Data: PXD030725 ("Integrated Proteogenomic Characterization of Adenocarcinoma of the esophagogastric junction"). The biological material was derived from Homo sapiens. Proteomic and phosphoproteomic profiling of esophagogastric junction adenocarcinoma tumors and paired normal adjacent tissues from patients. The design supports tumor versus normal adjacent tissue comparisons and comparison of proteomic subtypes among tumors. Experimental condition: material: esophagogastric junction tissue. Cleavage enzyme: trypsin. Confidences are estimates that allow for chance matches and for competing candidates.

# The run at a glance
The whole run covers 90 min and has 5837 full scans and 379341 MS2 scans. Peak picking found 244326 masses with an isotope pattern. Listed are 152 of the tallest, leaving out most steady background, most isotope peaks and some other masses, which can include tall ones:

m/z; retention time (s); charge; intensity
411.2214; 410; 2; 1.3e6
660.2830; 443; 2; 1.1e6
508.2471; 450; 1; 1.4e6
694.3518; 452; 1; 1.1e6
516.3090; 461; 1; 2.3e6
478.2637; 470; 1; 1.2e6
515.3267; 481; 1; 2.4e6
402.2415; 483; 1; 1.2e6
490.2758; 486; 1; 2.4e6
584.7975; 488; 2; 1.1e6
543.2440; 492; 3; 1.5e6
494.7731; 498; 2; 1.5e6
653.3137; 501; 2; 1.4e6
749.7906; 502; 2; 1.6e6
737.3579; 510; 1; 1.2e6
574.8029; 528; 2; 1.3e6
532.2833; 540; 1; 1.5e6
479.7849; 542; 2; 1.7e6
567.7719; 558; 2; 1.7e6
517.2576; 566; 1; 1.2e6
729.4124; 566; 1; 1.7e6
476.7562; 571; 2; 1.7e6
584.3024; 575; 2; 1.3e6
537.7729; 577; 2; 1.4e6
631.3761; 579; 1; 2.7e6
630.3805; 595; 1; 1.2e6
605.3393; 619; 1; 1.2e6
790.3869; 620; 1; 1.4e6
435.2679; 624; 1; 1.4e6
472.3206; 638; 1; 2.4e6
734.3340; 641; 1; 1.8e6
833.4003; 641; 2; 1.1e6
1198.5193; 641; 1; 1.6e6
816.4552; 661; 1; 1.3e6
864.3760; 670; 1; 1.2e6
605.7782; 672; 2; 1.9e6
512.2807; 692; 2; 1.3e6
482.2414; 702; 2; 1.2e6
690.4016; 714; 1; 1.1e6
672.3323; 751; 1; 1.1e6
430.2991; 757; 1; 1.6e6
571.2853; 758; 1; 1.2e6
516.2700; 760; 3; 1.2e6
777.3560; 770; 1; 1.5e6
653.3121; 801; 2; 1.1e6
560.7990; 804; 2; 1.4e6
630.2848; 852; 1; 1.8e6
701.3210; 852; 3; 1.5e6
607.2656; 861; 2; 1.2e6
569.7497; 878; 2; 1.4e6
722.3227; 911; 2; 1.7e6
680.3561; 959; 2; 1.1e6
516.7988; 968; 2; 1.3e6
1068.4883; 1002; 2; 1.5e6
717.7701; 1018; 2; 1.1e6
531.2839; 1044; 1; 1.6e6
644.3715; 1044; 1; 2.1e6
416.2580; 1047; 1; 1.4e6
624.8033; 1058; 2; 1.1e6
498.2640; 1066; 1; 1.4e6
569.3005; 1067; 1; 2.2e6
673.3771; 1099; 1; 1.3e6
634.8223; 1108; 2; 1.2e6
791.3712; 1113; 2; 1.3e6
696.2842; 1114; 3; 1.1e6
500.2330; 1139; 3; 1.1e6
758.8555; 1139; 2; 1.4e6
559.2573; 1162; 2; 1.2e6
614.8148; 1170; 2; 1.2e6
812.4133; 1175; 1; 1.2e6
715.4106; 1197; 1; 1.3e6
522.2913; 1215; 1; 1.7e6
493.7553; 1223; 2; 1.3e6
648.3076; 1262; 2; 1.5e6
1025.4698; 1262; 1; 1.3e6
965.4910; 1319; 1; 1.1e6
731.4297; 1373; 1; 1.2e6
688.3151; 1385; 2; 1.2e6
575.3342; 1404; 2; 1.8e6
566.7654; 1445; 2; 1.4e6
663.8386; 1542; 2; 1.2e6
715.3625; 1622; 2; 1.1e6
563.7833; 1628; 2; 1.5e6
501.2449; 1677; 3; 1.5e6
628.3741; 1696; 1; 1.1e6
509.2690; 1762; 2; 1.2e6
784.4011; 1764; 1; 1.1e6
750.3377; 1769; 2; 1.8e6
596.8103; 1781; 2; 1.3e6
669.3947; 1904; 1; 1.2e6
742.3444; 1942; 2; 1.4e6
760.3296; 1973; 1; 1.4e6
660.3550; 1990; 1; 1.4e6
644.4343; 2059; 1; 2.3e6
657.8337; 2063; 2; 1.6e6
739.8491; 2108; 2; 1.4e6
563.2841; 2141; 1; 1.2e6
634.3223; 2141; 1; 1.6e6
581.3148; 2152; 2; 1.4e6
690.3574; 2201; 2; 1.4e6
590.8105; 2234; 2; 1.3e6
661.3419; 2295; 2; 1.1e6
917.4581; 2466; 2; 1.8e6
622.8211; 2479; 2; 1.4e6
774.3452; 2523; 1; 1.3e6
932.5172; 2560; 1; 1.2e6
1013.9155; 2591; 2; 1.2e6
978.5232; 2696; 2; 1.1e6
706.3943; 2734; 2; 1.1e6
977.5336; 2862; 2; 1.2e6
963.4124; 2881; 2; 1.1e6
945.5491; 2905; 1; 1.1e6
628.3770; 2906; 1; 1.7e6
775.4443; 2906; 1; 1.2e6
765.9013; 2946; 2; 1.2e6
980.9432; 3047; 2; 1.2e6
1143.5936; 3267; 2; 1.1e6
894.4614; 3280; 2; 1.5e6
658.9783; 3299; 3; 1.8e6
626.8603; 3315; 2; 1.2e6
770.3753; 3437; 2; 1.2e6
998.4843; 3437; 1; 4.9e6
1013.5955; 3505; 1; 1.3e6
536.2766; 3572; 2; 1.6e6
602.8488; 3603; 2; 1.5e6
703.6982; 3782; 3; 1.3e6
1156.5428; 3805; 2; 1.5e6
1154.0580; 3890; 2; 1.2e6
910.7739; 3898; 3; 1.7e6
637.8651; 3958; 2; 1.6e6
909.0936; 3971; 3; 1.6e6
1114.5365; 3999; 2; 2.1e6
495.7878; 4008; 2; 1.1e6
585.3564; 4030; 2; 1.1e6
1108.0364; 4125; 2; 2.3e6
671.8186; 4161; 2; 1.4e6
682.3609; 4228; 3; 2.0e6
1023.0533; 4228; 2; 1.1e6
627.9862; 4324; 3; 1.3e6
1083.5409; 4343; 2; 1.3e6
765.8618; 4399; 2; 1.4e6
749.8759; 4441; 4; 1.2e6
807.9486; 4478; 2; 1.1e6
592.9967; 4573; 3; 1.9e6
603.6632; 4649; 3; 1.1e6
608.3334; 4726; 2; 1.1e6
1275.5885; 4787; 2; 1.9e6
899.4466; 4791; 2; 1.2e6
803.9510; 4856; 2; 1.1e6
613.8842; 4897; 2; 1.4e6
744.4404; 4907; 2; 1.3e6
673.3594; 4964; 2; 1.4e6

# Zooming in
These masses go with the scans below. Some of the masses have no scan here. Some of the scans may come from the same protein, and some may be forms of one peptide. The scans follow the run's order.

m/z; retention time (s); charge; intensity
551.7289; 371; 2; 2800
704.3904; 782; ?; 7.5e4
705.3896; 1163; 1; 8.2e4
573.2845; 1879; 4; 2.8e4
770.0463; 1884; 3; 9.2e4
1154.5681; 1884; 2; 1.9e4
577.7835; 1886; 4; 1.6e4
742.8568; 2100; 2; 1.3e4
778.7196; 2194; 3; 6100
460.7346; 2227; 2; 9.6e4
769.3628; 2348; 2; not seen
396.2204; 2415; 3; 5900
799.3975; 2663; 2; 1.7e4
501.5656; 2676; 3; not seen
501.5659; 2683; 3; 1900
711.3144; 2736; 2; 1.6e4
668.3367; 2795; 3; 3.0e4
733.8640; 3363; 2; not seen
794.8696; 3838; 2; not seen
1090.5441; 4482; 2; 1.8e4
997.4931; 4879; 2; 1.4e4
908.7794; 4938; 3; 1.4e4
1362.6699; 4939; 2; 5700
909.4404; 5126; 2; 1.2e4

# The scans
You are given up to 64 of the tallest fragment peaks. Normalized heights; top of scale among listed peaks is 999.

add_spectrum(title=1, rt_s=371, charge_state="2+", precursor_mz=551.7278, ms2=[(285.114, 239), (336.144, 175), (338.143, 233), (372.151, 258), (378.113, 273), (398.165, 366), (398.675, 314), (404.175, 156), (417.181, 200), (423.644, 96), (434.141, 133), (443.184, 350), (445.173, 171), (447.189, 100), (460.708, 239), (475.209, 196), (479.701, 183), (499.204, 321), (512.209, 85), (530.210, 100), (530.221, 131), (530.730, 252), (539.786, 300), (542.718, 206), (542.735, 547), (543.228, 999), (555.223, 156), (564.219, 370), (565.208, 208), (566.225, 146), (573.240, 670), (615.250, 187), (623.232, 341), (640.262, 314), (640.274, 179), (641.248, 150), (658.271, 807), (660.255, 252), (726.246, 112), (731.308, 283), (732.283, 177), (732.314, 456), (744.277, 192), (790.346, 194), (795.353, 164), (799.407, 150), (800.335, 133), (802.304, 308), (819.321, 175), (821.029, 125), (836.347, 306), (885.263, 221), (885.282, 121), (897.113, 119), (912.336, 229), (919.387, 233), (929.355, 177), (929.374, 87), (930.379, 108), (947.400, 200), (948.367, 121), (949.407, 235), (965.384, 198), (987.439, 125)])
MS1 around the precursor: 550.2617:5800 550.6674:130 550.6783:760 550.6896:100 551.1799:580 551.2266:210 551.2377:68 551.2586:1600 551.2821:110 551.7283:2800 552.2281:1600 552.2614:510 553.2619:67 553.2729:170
Proposed sequence: SGYHQSASEH, 99%
Source protein: S-formylglutathione hydrolase (ESD, P10768)
Fragment matches:
543.228  prec-NH3++
658.271  y6+
573.240  b5+
398.165  y7++
443.184  y4+
499.204  y9-H2O++
731.308  b7+
372.151  y3+
285.114  y2+
919.387  a9+
542.718  prec-H2O++
947.400  b9+
479.701  y8++
640.274  y6-H2O+
795.353  y7+
555.223  b5-H2O+
641.248  y6-NH3+
800.335  b8-H2O+
530.221  y5+
929.374  b9-H2O+
512.209  y5-H2O+

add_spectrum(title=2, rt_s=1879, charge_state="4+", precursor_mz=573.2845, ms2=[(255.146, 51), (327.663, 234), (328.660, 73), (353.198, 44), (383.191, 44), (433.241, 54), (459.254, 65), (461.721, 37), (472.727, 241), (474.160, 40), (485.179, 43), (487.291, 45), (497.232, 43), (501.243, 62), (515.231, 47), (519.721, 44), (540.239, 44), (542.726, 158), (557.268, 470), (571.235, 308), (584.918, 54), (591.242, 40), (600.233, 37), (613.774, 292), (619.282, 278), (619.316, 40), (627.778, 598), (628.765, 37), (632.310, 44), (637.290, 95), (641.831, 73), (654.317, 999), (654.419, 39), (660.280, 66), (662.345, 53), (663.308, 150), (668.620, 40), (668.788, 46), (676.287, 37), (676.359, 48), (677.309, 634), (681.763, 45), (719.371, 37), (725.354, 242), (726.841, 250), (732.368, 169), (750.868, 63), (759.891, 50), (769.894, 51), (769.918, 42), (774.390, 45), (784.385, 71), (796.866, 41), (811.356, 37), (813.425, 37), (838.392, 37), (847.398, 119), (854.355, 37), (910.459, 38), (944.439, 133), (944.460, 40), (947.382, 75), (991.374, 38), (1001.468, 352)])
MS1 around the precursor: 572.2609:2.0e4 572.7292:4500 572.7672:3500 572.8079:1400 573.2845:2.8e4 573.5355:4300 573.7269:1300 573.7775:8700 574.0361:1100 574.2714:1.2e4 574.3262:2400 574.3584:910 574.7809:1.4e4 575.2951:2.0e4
Proposed sequence: SGYHQSASEHGLVVIAPDT[-18.0106]SPR, 15%; or SGYHQSASEHGLVVIAPD[-18.0106]TSPR, 10%; or SGYHQSASEHGLVVIAPDTS[-18.0106]PR, 10%
Source protein: S-formylglutathione hydrolase (ESD, P10768), if the peptide is right
Fragment matches (top candidate):
654.317  y6+
677.309  b13++
627.778  b12++
557.268  y5+
1001.468  b20-NH3++
571.235  b11++
726.841  b14++
725.354  y7+
327.663  y6++
542.726  b10++
637.290  y6-NH3+
947.382  b9+
660.280  b6+
255.146  y2-NH3+
668.788  b13-NH3++
774.390  b15-H2O++
540.239  y5-NH3+

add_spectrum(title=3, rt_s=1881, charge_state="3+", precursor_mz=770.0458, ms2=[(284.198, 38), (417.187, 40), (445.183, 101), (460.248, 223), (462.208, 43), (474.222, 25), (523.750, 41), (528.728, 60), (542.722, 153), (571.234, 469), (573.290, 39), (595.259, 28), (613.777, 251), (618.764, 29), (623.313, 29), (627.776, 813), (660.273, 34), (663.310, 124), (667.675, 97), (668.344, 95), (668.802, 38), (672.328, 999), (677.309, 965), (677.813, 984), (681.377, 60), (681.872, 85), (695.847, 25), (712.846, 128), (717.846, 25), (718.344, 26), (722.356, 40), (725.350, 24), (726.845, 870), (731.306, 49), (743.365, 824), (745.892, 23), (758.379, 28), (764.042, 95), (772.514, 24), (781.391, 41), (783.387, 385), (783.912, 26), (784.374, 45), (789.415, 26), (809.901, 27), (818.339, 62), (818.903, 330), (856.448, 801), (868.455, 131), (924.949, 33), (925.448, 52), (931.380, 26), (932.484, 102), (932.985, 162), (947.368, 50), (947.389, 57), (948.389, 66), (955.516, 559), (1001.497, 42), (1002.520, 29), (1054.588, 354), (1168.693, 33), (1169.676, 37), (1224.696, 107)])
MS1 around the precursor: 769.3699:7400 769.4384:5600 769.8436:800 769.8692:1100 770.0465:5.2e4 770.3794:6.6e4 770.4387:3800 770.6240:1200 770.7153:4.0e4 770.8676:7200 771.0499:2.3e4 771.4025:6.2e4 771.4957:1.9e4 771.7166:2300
Proposed sequence: SGYHQSASEHGLVVIAPDTSPR, 99%
Source protein: S-formylglutathione hydrolase (ESD, P10768)
Fragment matches:
672.328  y6+
677.813  b13++ 13C
677.309  b13++
726.845  b14++
743.365  y7+
627.776  b12++
856.448  y8+
955.516  y9+
571.234  b11++
783.387  b15++
1054.588  y10+
818.903  b16++
460.248  y4+
932.985  y18++ 13C
542.722  b10++
868.455  y17++
1224.696  y12+
932.484  y18++
445.183  b4+
667.675  y19+++
764.042  prec-H2O+++
681.872  y13++ 13C
948.389  b9+ 13C
818.339  b8+
681.377  y13++
947.389  b9+
925.448  b18++ 13C
731.306  b7+
417.187  a4+
284.198  int VIA
668.802  b13-NH3++
660.273  b6+
924.949  b18++
618.764  b12-H2O++
809.901  b16-H2O++
718.344  b14-H2O++ 13C
789.415  y15++
717.846  b14-H2O++
725.350  y7-H2O+
745.892  y14++

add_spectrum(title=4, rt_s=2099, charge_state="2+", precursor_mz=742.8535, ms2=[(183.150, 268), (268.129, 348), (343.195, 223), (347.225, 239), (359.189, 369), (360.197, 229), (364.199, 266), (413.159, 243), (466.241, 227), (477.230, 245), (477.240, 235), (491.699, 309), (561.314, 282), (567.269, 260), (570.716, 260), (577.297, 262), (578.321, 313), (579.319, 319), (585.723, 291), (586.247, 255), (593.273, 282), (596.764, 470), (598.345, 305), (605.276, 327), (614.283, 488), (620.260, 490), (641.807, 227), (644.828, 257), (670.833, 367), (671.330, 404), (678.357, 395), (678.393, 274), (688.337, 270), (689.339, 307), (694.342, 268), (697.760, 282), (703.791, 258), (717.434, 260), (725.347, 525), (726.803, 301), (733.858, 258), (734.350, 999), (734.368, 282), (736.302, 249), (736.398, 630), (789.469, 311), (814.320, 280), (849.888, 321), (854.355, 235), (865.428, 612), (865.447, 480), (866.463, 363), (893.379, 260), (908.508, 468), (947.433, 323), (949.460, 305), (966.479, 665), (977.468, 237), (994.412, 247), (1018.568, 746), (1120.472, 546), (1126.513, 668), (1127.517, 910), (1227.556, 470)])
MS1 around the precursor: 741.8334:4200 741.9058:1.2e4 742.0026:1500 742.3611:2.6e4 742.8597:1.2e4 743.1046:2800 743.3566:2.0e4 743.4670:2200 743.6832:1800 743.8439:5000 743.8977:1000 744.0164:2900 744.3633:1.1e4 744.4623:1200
Proposed sequence: SGLTC[+57.0215]TEQNFISK, 99%
Source protein: S-formylglutathione hydrolase (ESD, P10768)
Fragment matches:
1127.517  y9+ 13C
1126.513  y9+
966.479  y8+
736.398  y6+
1120.472  b10-H2O+
620.260  b6+
614.283  y10++
865.447  y7+
1227.556  y10+
671.330  y11++ 13C
359.189  b4+
670.833  y11++
605.276  y10-H2O++
949.460  y8-NH3+
347.225  y3+

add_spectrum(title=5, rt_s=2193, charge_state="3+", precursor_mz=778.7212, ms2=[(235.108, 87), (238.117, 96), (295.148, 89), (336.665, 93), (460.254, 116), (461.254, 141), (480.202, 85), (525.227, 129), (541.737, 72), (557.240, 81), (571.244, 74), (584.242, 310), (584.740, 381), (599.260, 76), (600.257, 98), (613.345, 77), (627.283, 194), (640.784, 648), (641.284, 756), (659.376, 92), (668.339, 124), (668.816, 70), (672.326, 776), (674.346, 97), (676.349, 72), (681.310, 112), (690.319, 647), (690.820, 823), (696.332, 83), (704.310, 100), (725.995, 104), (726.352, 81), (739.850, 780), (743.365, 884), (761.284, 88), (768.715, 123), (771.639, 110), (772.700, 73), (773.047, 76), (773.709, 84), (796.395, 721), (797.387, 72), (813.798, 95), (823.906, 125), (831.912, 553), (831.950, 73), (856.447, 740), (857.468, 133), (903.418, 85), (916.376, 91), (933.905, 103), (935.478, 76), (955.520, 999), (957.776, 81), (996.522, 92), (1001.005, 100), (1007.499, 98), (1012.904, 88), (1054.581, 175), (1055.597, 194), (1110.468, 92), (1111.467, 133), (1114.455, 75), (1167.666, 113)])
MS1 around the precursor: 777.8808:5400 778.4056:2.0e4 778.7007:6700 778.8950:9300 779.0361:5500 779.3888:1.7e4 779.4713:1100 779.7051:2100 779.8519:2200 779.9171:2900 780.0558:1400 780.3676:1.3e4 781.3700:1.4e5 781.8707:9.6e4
Proposed sequence: [+26.0157]-SGYHQSASEHGLVVIAPDTSPR, 30%
Source protein: S-formylglutathione hydrolase (ESD, P10768), if the peptide is right
Fragment matches:
955.520  y9+
743.365  y7+
690.820  b13++ 13C
739.850  b14++
672.326  y6+
641.284  b12++ 13C
856.447  y8+
796.395  b15++
640.784  b12++
690.319  b13++
831.912  b16++
584.740  b11++ 13C
584.242  b11++
1054.581  y10+
460.254  y4+
1167.666  y11+
681.310  b13-H2O++
1001.005  y19++
336.665  y6++
1110.468  b10+
773.047  prec-NH3+++
599.260  b5+

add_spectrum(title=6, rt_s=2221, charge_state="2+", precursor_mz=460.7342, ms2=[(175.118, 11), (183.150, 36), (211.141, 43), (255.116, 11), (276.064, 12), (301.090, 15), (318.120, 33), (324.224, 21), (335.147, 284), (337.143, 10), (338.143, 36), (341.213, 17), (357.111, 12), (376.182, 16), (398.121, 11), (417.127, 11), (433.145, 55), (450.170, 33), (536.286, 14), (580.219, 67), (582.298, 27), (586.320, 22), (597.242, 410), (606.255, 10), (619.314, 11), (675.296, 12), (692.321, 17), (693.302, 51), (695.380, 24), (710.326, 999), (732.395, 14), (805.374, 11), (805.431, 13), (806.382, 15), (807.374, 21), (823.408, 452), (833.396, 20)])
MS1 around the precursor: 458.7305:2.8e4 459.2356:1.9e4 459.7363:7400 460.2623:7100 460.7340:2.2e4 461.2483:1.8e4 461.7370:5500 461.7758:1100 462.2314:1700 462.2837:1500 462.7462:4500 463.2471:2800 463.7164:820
Proposed sequence: PIIFDC[+57.0215]R, 90%
Source protein: Prohibitin 1 (PHB1, P35232)
Fragment matches:
710.326  y5+
823.408  y6+
597.242  y4+
335.147  y2+
580.219  y4-NH3+
433.145  y3-NH3+
693.302  y5-NH3+
211.141  b2+
183.150  a2+
318.120  y2-NH3+
450.170  y3+
586.320  b5+
324.224  b3+
692.321  y5-H2O+
376.182  int IFD
806.382  y6-NH3+
276.064  int DC[+57.0215]
175.118  y1+

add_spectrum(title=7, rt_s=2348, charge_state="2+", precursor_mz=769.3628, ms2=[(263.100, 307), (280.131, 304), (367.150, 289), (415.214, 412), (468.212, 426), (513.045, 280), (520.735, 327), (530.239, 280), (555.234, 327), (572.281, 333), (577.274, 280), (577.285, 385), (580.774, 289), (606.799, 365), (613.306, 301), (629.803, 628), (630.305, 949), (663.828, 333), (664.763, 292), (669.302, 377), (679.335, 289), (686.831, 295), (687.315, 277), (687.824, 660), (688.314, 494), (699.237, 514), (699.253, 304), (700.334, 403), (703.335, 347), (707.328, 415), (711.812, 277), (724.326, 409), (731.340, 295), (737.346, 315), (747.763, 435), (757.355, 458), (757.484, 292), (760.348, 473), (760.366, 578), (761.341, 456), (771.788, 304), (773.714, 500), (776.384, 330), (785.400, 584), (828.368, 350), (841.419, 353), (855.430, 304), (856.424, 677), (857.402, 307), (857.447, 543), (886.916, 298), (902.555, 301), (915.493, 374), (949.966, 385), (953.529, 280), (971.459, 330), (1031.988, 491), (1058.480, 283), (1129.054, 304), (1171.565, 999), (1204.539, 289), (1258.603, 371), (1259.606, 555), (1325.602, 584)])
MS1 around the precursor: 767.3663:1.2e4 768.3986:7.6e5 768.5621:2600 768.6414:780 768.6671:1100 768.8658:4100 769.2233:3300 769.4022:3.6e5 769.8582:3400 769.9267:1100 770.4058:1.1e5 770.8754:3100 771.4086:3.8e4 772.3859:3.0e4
Proposed sequence: GRPGSGTSGVDSLSNF, 99%
Source protein: RNA-binding protein 12B (RBM12B, Q8IXT5)
Fragment matches:
1171.565  b13+
630.305  b14++ 13C
856.424  b10+
629.803  b14++
760.366  prec-H2O++
1259.606  b14+ 13C
757.355  b9+
415.214  int VDSL
700.334  b8+
577.285  b13-H2O++
1258.603  b14+
971.459  b11+
520.735  b12-H2O++
263.100  y2-NH3+
280.131  y2+
613.306  b7+
686.831  b15++
1058.480  b12+

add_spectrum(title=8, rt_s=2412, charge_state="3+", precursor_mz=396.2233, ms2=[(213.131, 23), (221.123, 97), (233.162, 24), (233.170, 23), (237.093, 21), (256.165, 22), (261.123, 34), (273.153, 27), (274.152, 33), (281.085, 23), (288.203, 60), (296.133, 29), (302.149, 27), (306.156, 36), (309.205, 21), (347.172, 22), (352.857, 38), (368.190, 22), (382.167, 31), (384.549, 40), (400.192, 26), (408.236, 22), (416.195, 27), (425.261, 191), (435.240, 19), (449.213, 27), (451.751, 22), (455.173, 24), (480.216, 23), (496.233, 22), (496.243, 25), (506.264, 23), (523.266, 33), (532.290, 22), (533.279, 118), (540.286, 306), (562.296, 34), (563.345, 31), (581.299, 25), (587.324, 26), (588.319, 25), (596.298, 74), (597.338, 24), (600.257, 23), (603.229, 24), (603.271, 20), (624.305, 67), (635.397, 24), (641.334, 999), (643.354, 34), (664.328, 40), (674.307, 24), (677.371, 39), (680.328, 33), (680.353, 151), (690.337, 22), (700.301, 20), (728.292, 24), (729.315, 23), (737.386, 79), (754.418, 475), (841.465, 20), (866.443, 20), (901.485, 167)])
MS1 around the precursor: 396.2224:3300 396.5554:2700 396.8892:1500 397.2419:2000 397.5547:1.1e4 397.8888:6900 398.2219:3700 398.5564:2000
Proposed sequence: IATFITDHIR, 99%
Source protein: S-formylglutathione hydrolase (ESD, P10768)
Fragment matches:
641.334  y5+
754.418  y6+
540.286  y4+
425.261  y3+
901.485  y7+
737.386  y6-NH3+
624.305  y5-NH3+
288.203  y2+
523.266  y4-NH3+
213.131  y3++
408.236  y3-NH3+

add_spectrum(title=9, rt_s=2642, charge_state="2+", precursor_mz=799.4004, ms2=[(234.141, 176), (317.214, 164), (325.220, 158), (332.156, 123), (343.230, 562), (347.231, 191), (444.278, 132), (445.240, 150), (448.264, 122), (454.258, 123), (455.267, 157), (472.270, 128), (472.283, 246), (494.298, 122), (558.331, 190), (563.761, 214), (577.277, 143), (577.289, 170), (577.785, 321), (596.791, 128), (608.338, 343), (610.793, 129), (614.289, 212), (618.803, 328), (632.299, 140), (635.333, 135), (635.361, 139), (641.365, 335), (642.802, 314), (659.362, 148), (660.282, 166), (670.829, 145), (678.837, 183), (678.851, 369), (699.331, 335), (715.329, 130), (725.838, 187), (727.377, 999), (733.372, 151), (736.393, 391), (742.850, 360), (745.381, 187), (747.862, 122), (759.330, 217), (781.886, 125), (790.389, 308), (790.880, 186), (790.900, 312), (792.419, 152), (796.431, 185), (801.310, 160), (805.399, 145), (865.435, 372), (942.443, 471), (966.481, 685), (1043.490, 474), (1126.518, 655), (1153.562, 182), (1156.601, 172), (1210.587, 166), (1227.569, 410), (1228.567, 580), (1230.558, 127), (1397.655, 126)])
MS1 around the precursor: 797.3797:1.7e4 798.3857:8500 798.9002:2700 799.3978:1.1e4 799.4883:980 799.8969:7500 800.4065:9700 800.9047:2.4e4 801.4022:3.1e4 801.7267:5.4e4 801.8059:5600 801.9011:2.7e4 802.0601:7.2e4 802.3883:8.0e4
Compared with scan 4, this peptide measures about 113.09 Da heavier. Shared peaks include that scan's y3+, y6+, y7+, y8+, y9+, y10+, y10++ and y11++. Shifted by that mass: scan 4's b4+ to 472.283 (b5+ here).
Proposed sequence: LSGLTC[+57.0215]TEQNFISK, 99%
Source protein: S-formylglutathione hydrolase (ESD, P10768)
Fragment matches:
966.481  y8+
1126.518  y9+
1228.567  y10+ 13C
1227.569  y10+
736.393  y6+
865.435  y7+
742.850  y13++
608.338  y5+
699.331  y12++
790.389  prec-H2O++
472.283  b5+
563.761  y9++
614.289  y10++
347.231  y3+
790.880  prec-NH3++
234.141  y2+
670.829  y11++
632.299  b6+
444.278  a5+
1397.655  y12+
454.258  b5-H2O+
494.298  y4+

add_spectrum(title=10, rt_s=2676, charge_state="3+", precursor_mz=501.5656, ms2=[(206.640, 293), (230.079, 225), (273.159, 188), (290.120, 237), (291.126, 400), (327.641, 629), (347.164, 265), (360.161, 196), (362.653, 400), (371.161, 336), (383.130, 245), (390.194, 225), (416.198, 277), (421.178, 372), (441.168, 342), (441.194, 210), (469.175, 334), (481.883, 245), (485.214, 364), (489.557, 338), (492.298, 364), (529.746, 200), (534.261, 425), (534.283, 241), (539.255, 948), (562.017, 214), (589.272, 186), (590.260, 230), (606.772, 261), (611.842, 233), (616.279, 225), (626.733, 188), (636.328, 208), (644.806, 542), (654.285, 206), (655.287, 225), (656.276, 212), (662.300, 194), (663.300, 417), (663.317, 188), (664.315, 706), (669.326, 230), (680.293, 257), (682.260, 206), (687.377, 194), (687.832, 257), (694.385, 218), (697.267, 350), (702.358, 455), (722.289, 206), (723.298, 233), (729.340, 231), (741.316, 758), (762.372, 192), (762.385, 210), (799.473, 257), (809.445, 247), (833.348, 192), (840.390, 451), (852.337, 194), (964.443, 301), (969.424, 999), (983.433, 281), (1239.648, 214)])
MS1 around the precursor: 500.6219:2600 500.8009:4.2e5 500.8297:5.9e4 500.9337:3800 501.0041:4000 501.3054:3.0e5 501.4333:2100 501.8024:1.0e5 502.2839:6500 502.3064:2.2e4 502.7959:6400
Proposed sequence: [+26.0157]-VFEHDSVELNC[+57.0215]K, 75%
Source protein: S-formylglutathione hydrolase (ESD, P10768), if the peptide is right
Fragment matches:
969.424  b8+
539.255  b4+
741.316  b6+
327.641  b5++
840.390  b7+
534.261  y4+
421.178  y3+
485.214  b8++
371.161  b6++
964.443  y8+
416.198  y7-H2O++
606.772  y10-H2O++
680.293  y11-H2O++
290.120  y2-NH3+
723.298  b6-H2O+
590.260  b10-NH3++
762.385  y6+
654.285  b5+
273.159  b2+
663.317  y5+

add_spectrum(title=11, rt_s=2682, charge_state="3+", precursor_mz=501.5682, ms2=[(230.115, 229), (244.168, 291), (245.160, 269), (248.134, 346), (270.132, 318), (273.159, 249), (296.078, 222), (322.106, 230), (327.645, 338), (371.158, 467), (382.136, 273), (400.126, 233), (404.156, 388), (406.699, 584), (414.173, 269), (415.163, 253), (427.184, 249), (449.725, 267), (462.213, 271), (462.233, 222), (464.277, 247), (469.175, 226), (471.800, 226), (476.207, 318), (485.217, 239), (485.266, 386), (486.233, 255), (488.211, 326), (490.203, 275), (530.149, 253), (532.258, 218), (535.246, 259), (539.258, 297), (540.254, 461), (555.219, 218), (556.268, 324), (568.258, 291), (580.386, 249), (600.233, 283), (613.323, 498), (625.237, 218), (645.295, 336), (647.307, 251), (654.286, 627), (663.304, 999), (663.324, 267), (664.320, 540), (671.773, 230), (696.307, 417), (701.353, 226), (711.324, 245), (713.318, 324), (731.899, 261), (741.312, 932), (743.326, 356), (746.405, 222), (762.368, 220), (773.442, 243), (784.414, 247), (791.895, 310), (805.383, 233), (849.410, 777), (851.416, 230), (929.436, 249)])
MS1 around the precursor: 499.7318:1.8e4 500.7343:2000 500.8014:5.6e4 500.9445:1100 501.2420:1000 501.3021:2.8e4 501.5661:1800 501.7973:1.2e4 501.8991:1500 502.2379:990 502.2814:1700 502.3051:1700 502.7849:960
Proposed sequence: [+26.0157]-VFEHDSVELNC[+57.0215]K, 85%
Source protein: S-formylglutathione hydrolase (ESD, P10768)
Fragment matches:
663.304  y5+
741.312  b6+
849.410  y7+
654.286  b5+
371.158  b6++
404.156  y3-NH3+
327.645  b5++
645.295  y5-H2O+
713.318  a6+
270.132  b4++
476.207  b8-H2O++
539.258  b4+
245.160  a2+
414.173  int FEH
273.159  b2+
485.217  b8++
762.368  y6+

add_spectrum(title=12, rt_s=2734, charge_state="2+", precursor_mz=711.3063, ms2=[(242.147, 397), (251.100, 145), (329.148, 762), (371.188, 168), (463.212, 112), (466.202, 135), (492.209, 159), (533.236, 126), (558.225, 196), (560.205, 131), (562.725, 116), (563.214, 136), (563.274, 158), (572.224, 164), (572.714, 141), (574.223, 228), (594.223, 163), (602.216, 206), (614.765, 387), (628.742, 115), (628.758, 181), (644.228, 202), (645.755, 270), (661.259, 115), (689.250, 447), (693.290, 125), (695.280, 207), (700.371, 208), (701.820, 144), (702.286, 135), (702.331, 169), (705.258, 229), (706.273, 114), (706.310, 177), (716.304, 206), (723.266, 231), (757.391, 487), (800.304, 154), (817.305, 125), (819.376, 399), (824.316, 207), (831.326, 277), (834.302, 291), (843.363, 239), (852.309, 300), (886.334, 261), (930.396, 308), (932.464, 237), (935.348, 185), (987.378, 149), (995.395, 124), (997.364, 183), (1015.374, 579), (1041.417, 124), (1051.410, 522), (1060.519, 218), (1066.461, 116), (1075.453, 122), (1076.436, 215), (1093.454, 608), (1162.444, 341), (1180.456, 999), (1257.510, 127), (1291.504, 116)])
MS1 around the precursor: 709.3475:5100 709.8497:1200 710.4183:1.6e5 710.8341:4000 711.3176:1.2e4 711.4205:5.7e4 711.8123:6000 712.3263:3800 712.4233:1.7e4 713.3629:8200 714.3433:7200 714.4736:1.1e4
Proposed sequence: LQEGYDHSYYF, 99%
Source protein: S-formylglutathione hydrolase (ESD, P10768)
Fragment matches:
1180.456  y9+
329.148  y2+
1093.454  b9+
1051.410  y8+
242.147  b2+
1162.444  y9-H2O+
930.396  b8+
831.326  y6+
645.755  y10-H2O++
843.363  b7+
1076.436  b9-NH3+
716.304  y5+
628.758  b10++
706.310  b6+
371.188  b3+
492.209  y3+
251.100  int SY
702.286  prec-H2O++
1075.453  b9-H2O+
1291.504  y10-NH3+

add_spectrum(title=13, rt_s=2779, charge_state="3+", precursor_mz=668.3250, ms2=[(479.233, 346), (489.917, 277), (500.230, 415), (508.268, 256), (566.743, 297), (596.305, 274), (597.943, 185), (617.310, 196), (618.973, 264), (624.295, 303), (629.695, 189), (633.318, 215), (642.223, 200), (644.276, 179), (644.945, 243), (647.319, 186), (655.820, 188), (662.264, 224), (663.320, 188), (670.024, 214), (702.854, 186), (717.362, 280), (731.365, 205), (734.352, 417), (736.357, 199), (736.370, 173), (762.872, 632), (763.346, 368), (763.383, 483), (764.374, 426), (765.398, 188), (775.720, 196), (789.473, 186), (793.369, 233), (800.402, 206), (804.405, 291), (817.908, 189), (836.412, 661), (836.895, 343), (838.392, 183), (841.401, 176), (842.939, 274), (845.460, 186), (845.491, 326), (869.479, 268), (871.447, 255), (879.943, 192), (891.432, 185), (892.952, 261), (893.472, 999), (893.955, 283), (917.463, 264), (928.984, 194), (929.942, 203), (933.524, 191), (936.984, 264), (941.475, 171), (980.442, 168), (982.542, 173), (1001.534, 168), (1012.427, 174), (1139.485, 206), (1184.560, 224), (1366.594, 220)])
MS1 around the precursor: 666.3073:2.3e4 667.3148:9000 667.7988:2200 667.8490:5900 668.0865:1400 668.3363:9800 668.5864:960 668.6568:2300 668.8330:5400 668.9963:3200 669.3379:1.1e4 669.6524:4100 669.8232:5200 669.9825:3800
Proposed sequence: MSIFGHSM[+15.9949]GGHGALIC[+57.0215]ALK, 90%
Source protein: S-formylglutathione hydrolase (ESD, P10768)
Fragment matches:
836.412  y16++
762.872  y15++
734.352  y14++
479.233  b4+
845.491  y8+
804.405  y16-CH4SO++
892.952  y17++
982.542  y9+

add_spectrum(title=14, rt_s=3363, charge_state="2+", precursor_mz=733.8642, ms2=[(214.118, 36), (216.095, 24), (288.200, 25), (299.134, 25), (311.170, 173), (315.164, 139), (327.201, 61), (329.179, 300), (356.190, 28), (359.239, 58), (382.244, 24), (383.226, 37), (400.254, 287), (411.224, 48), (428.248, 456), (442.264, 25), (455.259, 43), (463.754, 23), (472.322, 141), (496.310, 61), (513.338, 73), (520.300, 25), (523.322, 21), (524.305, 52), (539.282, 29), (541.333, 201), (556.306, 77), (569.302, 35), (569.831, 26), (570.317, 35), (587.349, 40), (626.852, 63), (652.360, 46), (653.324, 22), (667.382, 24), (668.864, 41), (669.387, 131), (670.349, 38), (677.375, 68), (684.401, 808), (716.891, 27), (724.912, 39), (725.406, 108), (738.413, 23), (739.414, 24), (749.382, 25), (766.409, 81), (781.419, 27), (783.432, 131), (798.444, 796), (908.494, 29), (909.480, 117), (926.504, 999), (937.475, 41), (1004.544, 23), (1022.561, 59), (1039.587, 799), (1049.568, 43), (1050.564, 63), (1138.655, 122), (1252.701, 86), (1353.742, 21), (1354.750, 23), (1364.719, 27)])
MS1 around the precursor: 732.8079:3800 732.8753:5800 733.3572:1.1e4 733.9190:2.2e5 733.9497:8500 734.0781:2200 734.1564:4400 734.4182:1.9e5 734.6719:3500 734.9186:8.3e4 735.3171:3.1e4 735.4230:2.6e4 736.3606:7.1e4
Proposed sequence: QISSNKC[+57.0215]FGGLQK, 60%
Source protein: S-formylglutathione hydrolase (ESD, P10768), if the peptide is right
Fragment matches:
428.248  y4-NH3+
329.179  b3+
311.170  b3-H2O+
937.475  y8+

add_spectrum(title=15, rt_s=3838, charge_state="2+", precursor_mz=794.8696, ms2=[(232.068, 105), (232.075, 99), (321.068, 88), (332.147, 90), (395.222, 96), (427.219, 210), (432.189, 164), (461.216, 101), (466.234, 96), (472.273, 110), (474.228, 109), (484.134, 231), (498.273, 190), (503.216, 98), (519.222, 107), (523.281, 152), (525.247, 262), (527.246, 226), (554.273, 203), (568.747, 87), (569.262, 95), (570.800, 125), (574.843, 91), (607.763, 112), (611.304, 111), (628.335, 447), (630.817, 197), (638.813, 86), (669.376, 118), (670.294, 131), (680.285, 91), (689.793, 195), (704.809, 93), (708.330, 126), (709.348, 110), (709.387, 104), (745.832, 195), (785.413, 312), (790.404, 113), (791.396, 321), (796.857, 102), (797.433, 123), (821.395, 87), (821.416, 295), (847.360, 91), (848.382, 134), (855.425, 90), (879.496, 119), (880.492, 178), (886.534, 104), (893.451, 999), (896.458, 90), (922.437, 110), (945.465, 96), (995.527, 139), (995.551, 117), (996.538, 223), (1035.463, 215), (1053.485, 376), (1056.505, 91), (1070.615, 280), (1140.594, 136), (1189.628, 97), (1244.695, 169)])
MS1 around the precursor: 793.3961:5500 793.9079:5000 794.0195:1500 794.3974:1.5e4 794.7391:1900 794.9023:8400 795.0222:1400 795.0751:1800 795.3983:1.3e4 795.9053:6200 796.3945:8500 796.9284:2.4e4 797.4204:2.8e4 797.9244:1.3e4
Proposed sequence: VLYC[+57.0215]C[+57.0215]PEIFTMR, 90%
Source protein: Transcription termination factor 4, mitochondrial (MTERF4, Q7Z6M4)
Fragment matches:
893.451  y7+
1053.485  y8+
484.134  int YC[+57.0215]C[+57.0215]
527.246  y8++
1035.463  b8+
554.273  y4+
680.285  y10-NH3++

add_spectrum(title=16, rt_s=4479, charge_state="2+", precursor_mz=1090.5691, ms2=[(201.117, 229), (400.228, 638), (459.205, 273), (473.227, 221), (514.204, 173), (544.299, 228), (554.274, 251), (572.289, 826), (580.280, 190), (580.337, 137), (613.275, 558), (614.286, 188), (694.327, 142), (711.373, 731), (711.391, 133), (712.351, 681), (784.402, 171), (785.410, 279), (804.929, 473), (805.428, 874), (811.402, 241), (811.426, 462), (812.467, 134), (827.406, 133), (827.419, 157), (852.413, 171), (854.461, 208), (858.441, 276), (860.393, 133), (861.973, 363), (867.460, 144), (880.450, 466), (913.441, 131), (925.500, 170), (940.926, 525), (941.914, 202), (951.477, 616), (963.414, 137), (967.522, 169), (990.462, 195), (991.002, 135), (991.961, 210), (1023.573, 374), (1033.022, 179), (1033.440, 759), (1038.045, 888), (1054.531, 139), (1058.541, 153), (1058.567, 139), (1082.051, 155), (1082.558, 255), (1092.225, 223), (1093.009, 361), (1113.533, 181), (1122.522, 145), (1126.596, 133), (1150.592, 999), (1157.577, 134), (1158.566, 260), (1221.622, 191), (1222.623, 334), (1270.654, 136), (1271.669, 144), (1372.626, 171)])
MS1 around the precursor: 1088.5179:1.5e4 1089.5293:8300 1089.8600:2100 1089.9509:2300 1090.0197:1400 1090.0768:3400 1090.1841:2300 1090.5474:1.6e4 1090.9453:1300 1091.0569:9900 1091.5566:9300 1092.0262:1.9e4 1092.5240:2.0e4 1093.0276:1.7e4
Proposed sequence: VTEELPQLINANFPVDPQR, 90%
Source protein: S-formylglutathione hydrolase (ESD, P10768)
Fragment matches:
805.428  y14++ 13C
572.289  b5+
711.373  y6+
400.228  y3+
804.929  y14++
1023.573  b9+
858.441  y7+
459.205  b4+
1082.558  prec-NH3++ 13C
554.274  b5-H2O+
1082.051  prec-NH3++
1271.669  y11+ 13C
1270.654  y11+

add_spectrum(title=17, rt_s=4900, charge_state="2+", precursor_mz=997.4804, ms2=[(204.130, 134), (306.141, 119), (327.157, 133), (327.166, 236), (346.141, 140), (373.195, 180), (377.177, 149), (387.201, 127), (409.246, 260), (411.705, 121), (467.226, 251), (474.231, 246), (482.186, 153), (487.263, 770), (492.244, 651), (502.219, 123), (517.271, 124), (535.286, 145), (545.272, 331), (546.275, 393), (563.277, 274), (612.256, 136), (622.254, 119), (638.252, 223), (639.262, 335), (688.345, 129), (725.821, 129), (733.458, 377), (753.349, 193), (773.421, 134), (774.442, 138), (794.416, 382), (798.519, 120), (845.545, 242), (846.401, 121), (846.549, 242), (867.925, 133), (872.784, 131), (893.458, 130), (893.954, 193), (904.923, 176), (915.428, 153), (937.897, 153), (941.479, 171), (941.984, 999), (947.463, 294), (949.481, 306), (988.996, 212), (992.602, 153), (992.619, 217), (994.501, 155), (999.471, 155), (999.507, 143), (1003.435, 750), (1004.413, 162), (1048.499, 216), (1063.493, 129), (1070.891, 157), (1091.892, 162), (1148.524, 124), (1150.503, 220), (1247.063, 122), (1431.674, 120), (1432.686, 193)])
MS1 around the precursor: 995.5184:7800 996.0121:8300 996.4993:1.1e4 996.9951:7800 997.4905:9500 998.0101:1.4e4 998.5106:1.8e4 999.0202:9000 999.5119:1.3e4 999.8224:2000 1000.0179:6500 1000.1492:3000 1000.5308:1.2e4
Proposed sequence: SVSAFAPIC[+57.0215]NPVLC[+47.9847]PWGK, 30%
Source protein: S-formylglutathione hydrolase (ESD, P10768), if the peptide is right
Fragment matches:
487.263  y4+
492.244  b5+
545.272  b6-H2O+
947.463  y8+
563.277  b6+
474.231  b5-H2O+
327.166  b4-H2O+
638.252  y5+
1432.686  y12+ 13C
915.428  b9-H2O+
535.286  a6+
204.130  y2+
773.421  b8+
387.201  int AFAP
1431.674  y12+
306.141  int SAF

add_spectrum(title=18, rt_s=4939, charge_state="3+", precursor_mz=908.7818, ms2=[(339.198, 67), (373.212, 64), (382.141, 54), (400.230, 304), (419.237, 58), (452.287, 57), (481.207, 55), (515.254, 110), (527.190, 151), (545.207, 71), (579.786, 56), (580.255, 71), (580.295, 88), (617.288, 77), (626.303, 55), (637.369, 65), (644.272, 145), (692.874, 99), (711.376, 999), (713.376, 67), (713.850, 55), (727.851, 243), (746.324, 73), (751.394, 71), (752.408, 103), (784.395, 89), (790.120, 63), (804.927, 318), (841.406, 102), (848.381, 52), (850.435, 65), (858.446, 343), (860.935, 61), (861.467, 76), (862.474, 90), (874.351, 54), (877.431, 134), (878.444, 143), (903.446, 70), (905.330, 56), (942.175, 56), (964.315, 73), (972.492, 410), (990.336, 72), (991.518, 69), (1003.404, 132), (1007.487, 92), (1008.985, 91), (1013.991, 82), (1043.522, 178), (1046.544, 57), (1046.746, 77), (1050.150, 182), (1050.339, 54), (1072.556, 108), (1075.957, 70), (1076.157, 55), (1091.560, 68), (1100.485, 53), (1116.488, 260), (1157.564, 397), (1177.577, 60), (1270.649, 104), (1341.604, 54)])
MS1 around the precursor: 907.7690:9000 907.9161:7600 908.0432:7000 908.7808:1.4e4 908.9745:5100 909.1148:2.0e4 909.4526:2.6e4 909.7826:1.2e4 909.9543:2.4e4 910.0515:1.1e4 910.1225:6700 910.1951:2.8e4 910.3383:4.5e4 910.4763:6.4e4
Compared with scan 16, the neutral mass is about 544.20 Da heavier. Shared peaks include scan 16's y3+, y6+, y7+, y11+ and y14++. Moved by the same mass: scan 16's b4+ to 1003.404 (b8+ here), b5+ to 1116.488 (b9+ here).
Proposed sequence: MYSYVTEELPQLINANFPVDPQR, 99%
Source protein: S-formylglutathione hydrolase (ESD, P10768)
Fragment matches:
711.376  y6+
972.492  y8+
1157.564  y10+
858.446  y7+
804.927  y14++
400.230  y3+
1116.488  b9+
1043.522  y9+
527.190  b4-H2O+
644.272  b5+
1003.404  b8+
515.254  y4+
1270.649  y11+
861.467  y15++
545.207  b4+
637.369  int PQLINA
452.287  int LPQL
382.141  b3+
1341.604  b11+

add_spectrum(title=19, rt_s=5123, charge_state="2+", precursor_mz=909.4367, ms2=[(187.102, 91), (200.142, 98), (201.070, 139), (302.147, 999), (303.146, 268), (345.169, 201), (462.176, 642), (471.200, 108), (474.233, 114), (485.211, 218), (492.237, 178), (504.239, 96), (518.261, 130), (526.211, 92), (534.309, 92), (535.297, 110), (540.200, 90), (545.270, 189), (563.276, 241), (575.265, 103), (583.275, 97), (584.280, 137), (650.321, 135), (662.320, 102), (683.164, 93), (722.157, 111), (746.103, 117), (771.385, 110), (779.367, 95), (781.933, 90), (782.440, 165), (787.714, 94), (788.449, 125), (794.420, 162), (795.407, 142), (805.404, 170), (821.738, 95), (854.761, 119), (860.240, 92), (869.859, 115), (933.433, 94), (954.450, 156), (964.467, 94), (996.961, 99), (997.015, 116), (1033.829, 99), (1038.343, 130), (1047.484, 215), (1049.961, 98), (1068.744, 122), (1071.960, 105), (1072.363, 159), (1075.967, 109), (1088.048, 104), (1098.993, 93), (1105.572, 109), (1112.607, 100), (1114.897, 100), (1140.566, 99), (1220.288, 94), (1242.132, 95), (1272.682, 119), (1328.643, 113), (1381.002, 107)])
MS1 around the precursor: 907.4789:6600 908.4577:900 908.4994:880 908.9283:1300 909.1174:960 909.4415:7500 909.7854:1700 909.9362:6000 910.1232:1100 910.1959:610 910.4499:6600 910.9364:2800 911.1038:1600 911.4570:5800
Proposed sequence: SVSAFAPIC[+57.0215]NPVLC[+57.0215]PW, 90%
Source protein: S-formylglutathione hydrolase (ESD, P10768)
Fragment matches:
302.147  y2+
462.176  y3+
563.276  b6+
485.211  int PIC[+57.0215]N
1047.484  b10+
345.169  b4+
545.270  b6-H2O+
492.237  b5+
474.233  b5-H2O+
771.385  y6+
471.200  int C[+57.0215]NPV
575.265  y4+
933.433  b9+

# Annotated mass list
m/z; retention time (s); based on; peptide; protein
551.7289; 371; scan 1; SGYHQSASEH; ESD
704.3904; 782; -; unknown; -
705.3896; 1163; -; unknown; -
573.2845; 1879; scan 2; SGYHQSASEHGLVVIAPDT[-18.0106]SPR (only a guess); ESD, if the peptide is right
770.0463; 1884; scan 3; SGYHQSASEHGLVVIAPDTSPR; ESD
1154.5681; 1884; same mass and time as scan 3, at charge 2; SGYHQSASEHGLVVIAPDTSPR; ESD
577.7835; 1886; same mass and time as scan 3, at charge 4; SGYHQSASEHGLVVIAPDTSPR; ESD
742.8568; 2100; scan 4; SGLTC[+57.0215]TEQNFISK; ESD
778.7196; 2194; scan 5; [+26.0157]-SGYHQSASEHGLVVIAPDTSPR (only a guess); ESD, if the peptide is right
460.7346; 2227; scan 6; PIIFDC[+57.0215]R; PHB1
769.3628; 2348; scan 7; GRPGSGTSGVDSLSNF; RBM12B
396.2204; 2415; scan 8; IATFITDHIR; ESD
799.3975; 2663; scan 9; LSGLTC[+57.0215]TEQNFISK; ESD
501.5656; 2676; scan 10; [+26.0157]-VFEHDSVELNC[+57.0215]K (uncertain); ESD, if the peptide is right
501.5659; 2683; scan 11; [+26.0157]-VFEHDSVELNC[+57.0215]K; ESD
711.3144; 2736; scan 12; LQEGYDHSYYF; ESD
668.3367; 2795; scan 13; MSIFGHSM[+15.9949]GGHGALIC[+57.0215]ALK; ESD
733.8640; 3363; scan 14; QISSNKC[+57.0215]FGGLQK (uncertain); ESD, if the peptide is right
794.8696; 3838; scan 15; VLYC[+57.0215]C[+57.0215]PEIFTMR; MTERF4
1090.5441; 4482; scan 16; VTEELPQLINANFPVDPQR; ESD
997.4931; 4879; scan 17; SVSAFAPIC[+57.0215]NPVLC[+47.9847]PWGK (only a guess); ESD, if the peptide is right
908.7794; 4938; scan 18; MYSYVTEELPQLINANFPVDPQR; ESD
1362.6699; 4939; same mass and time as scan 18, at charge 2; MYSYVTEELPQLINANFPVDPQR; ESD
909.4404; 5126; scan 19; SVSAFAPIC[+57.0215]NPVLC[+57.0215]PW; ESD

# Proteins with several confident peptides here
- Scans 1, 3, 4, 8, 9, 11, 12, 13, 16, 18 and 19: 11 peptides of S-formylglutathione hydrolase (ESD, P10768). These scans cover residues 18-29, 51-86, 120-161, 168-183 and 254-274 of its 282 residues. Scans 2, 5, 10, 14 and 17 may belong here too.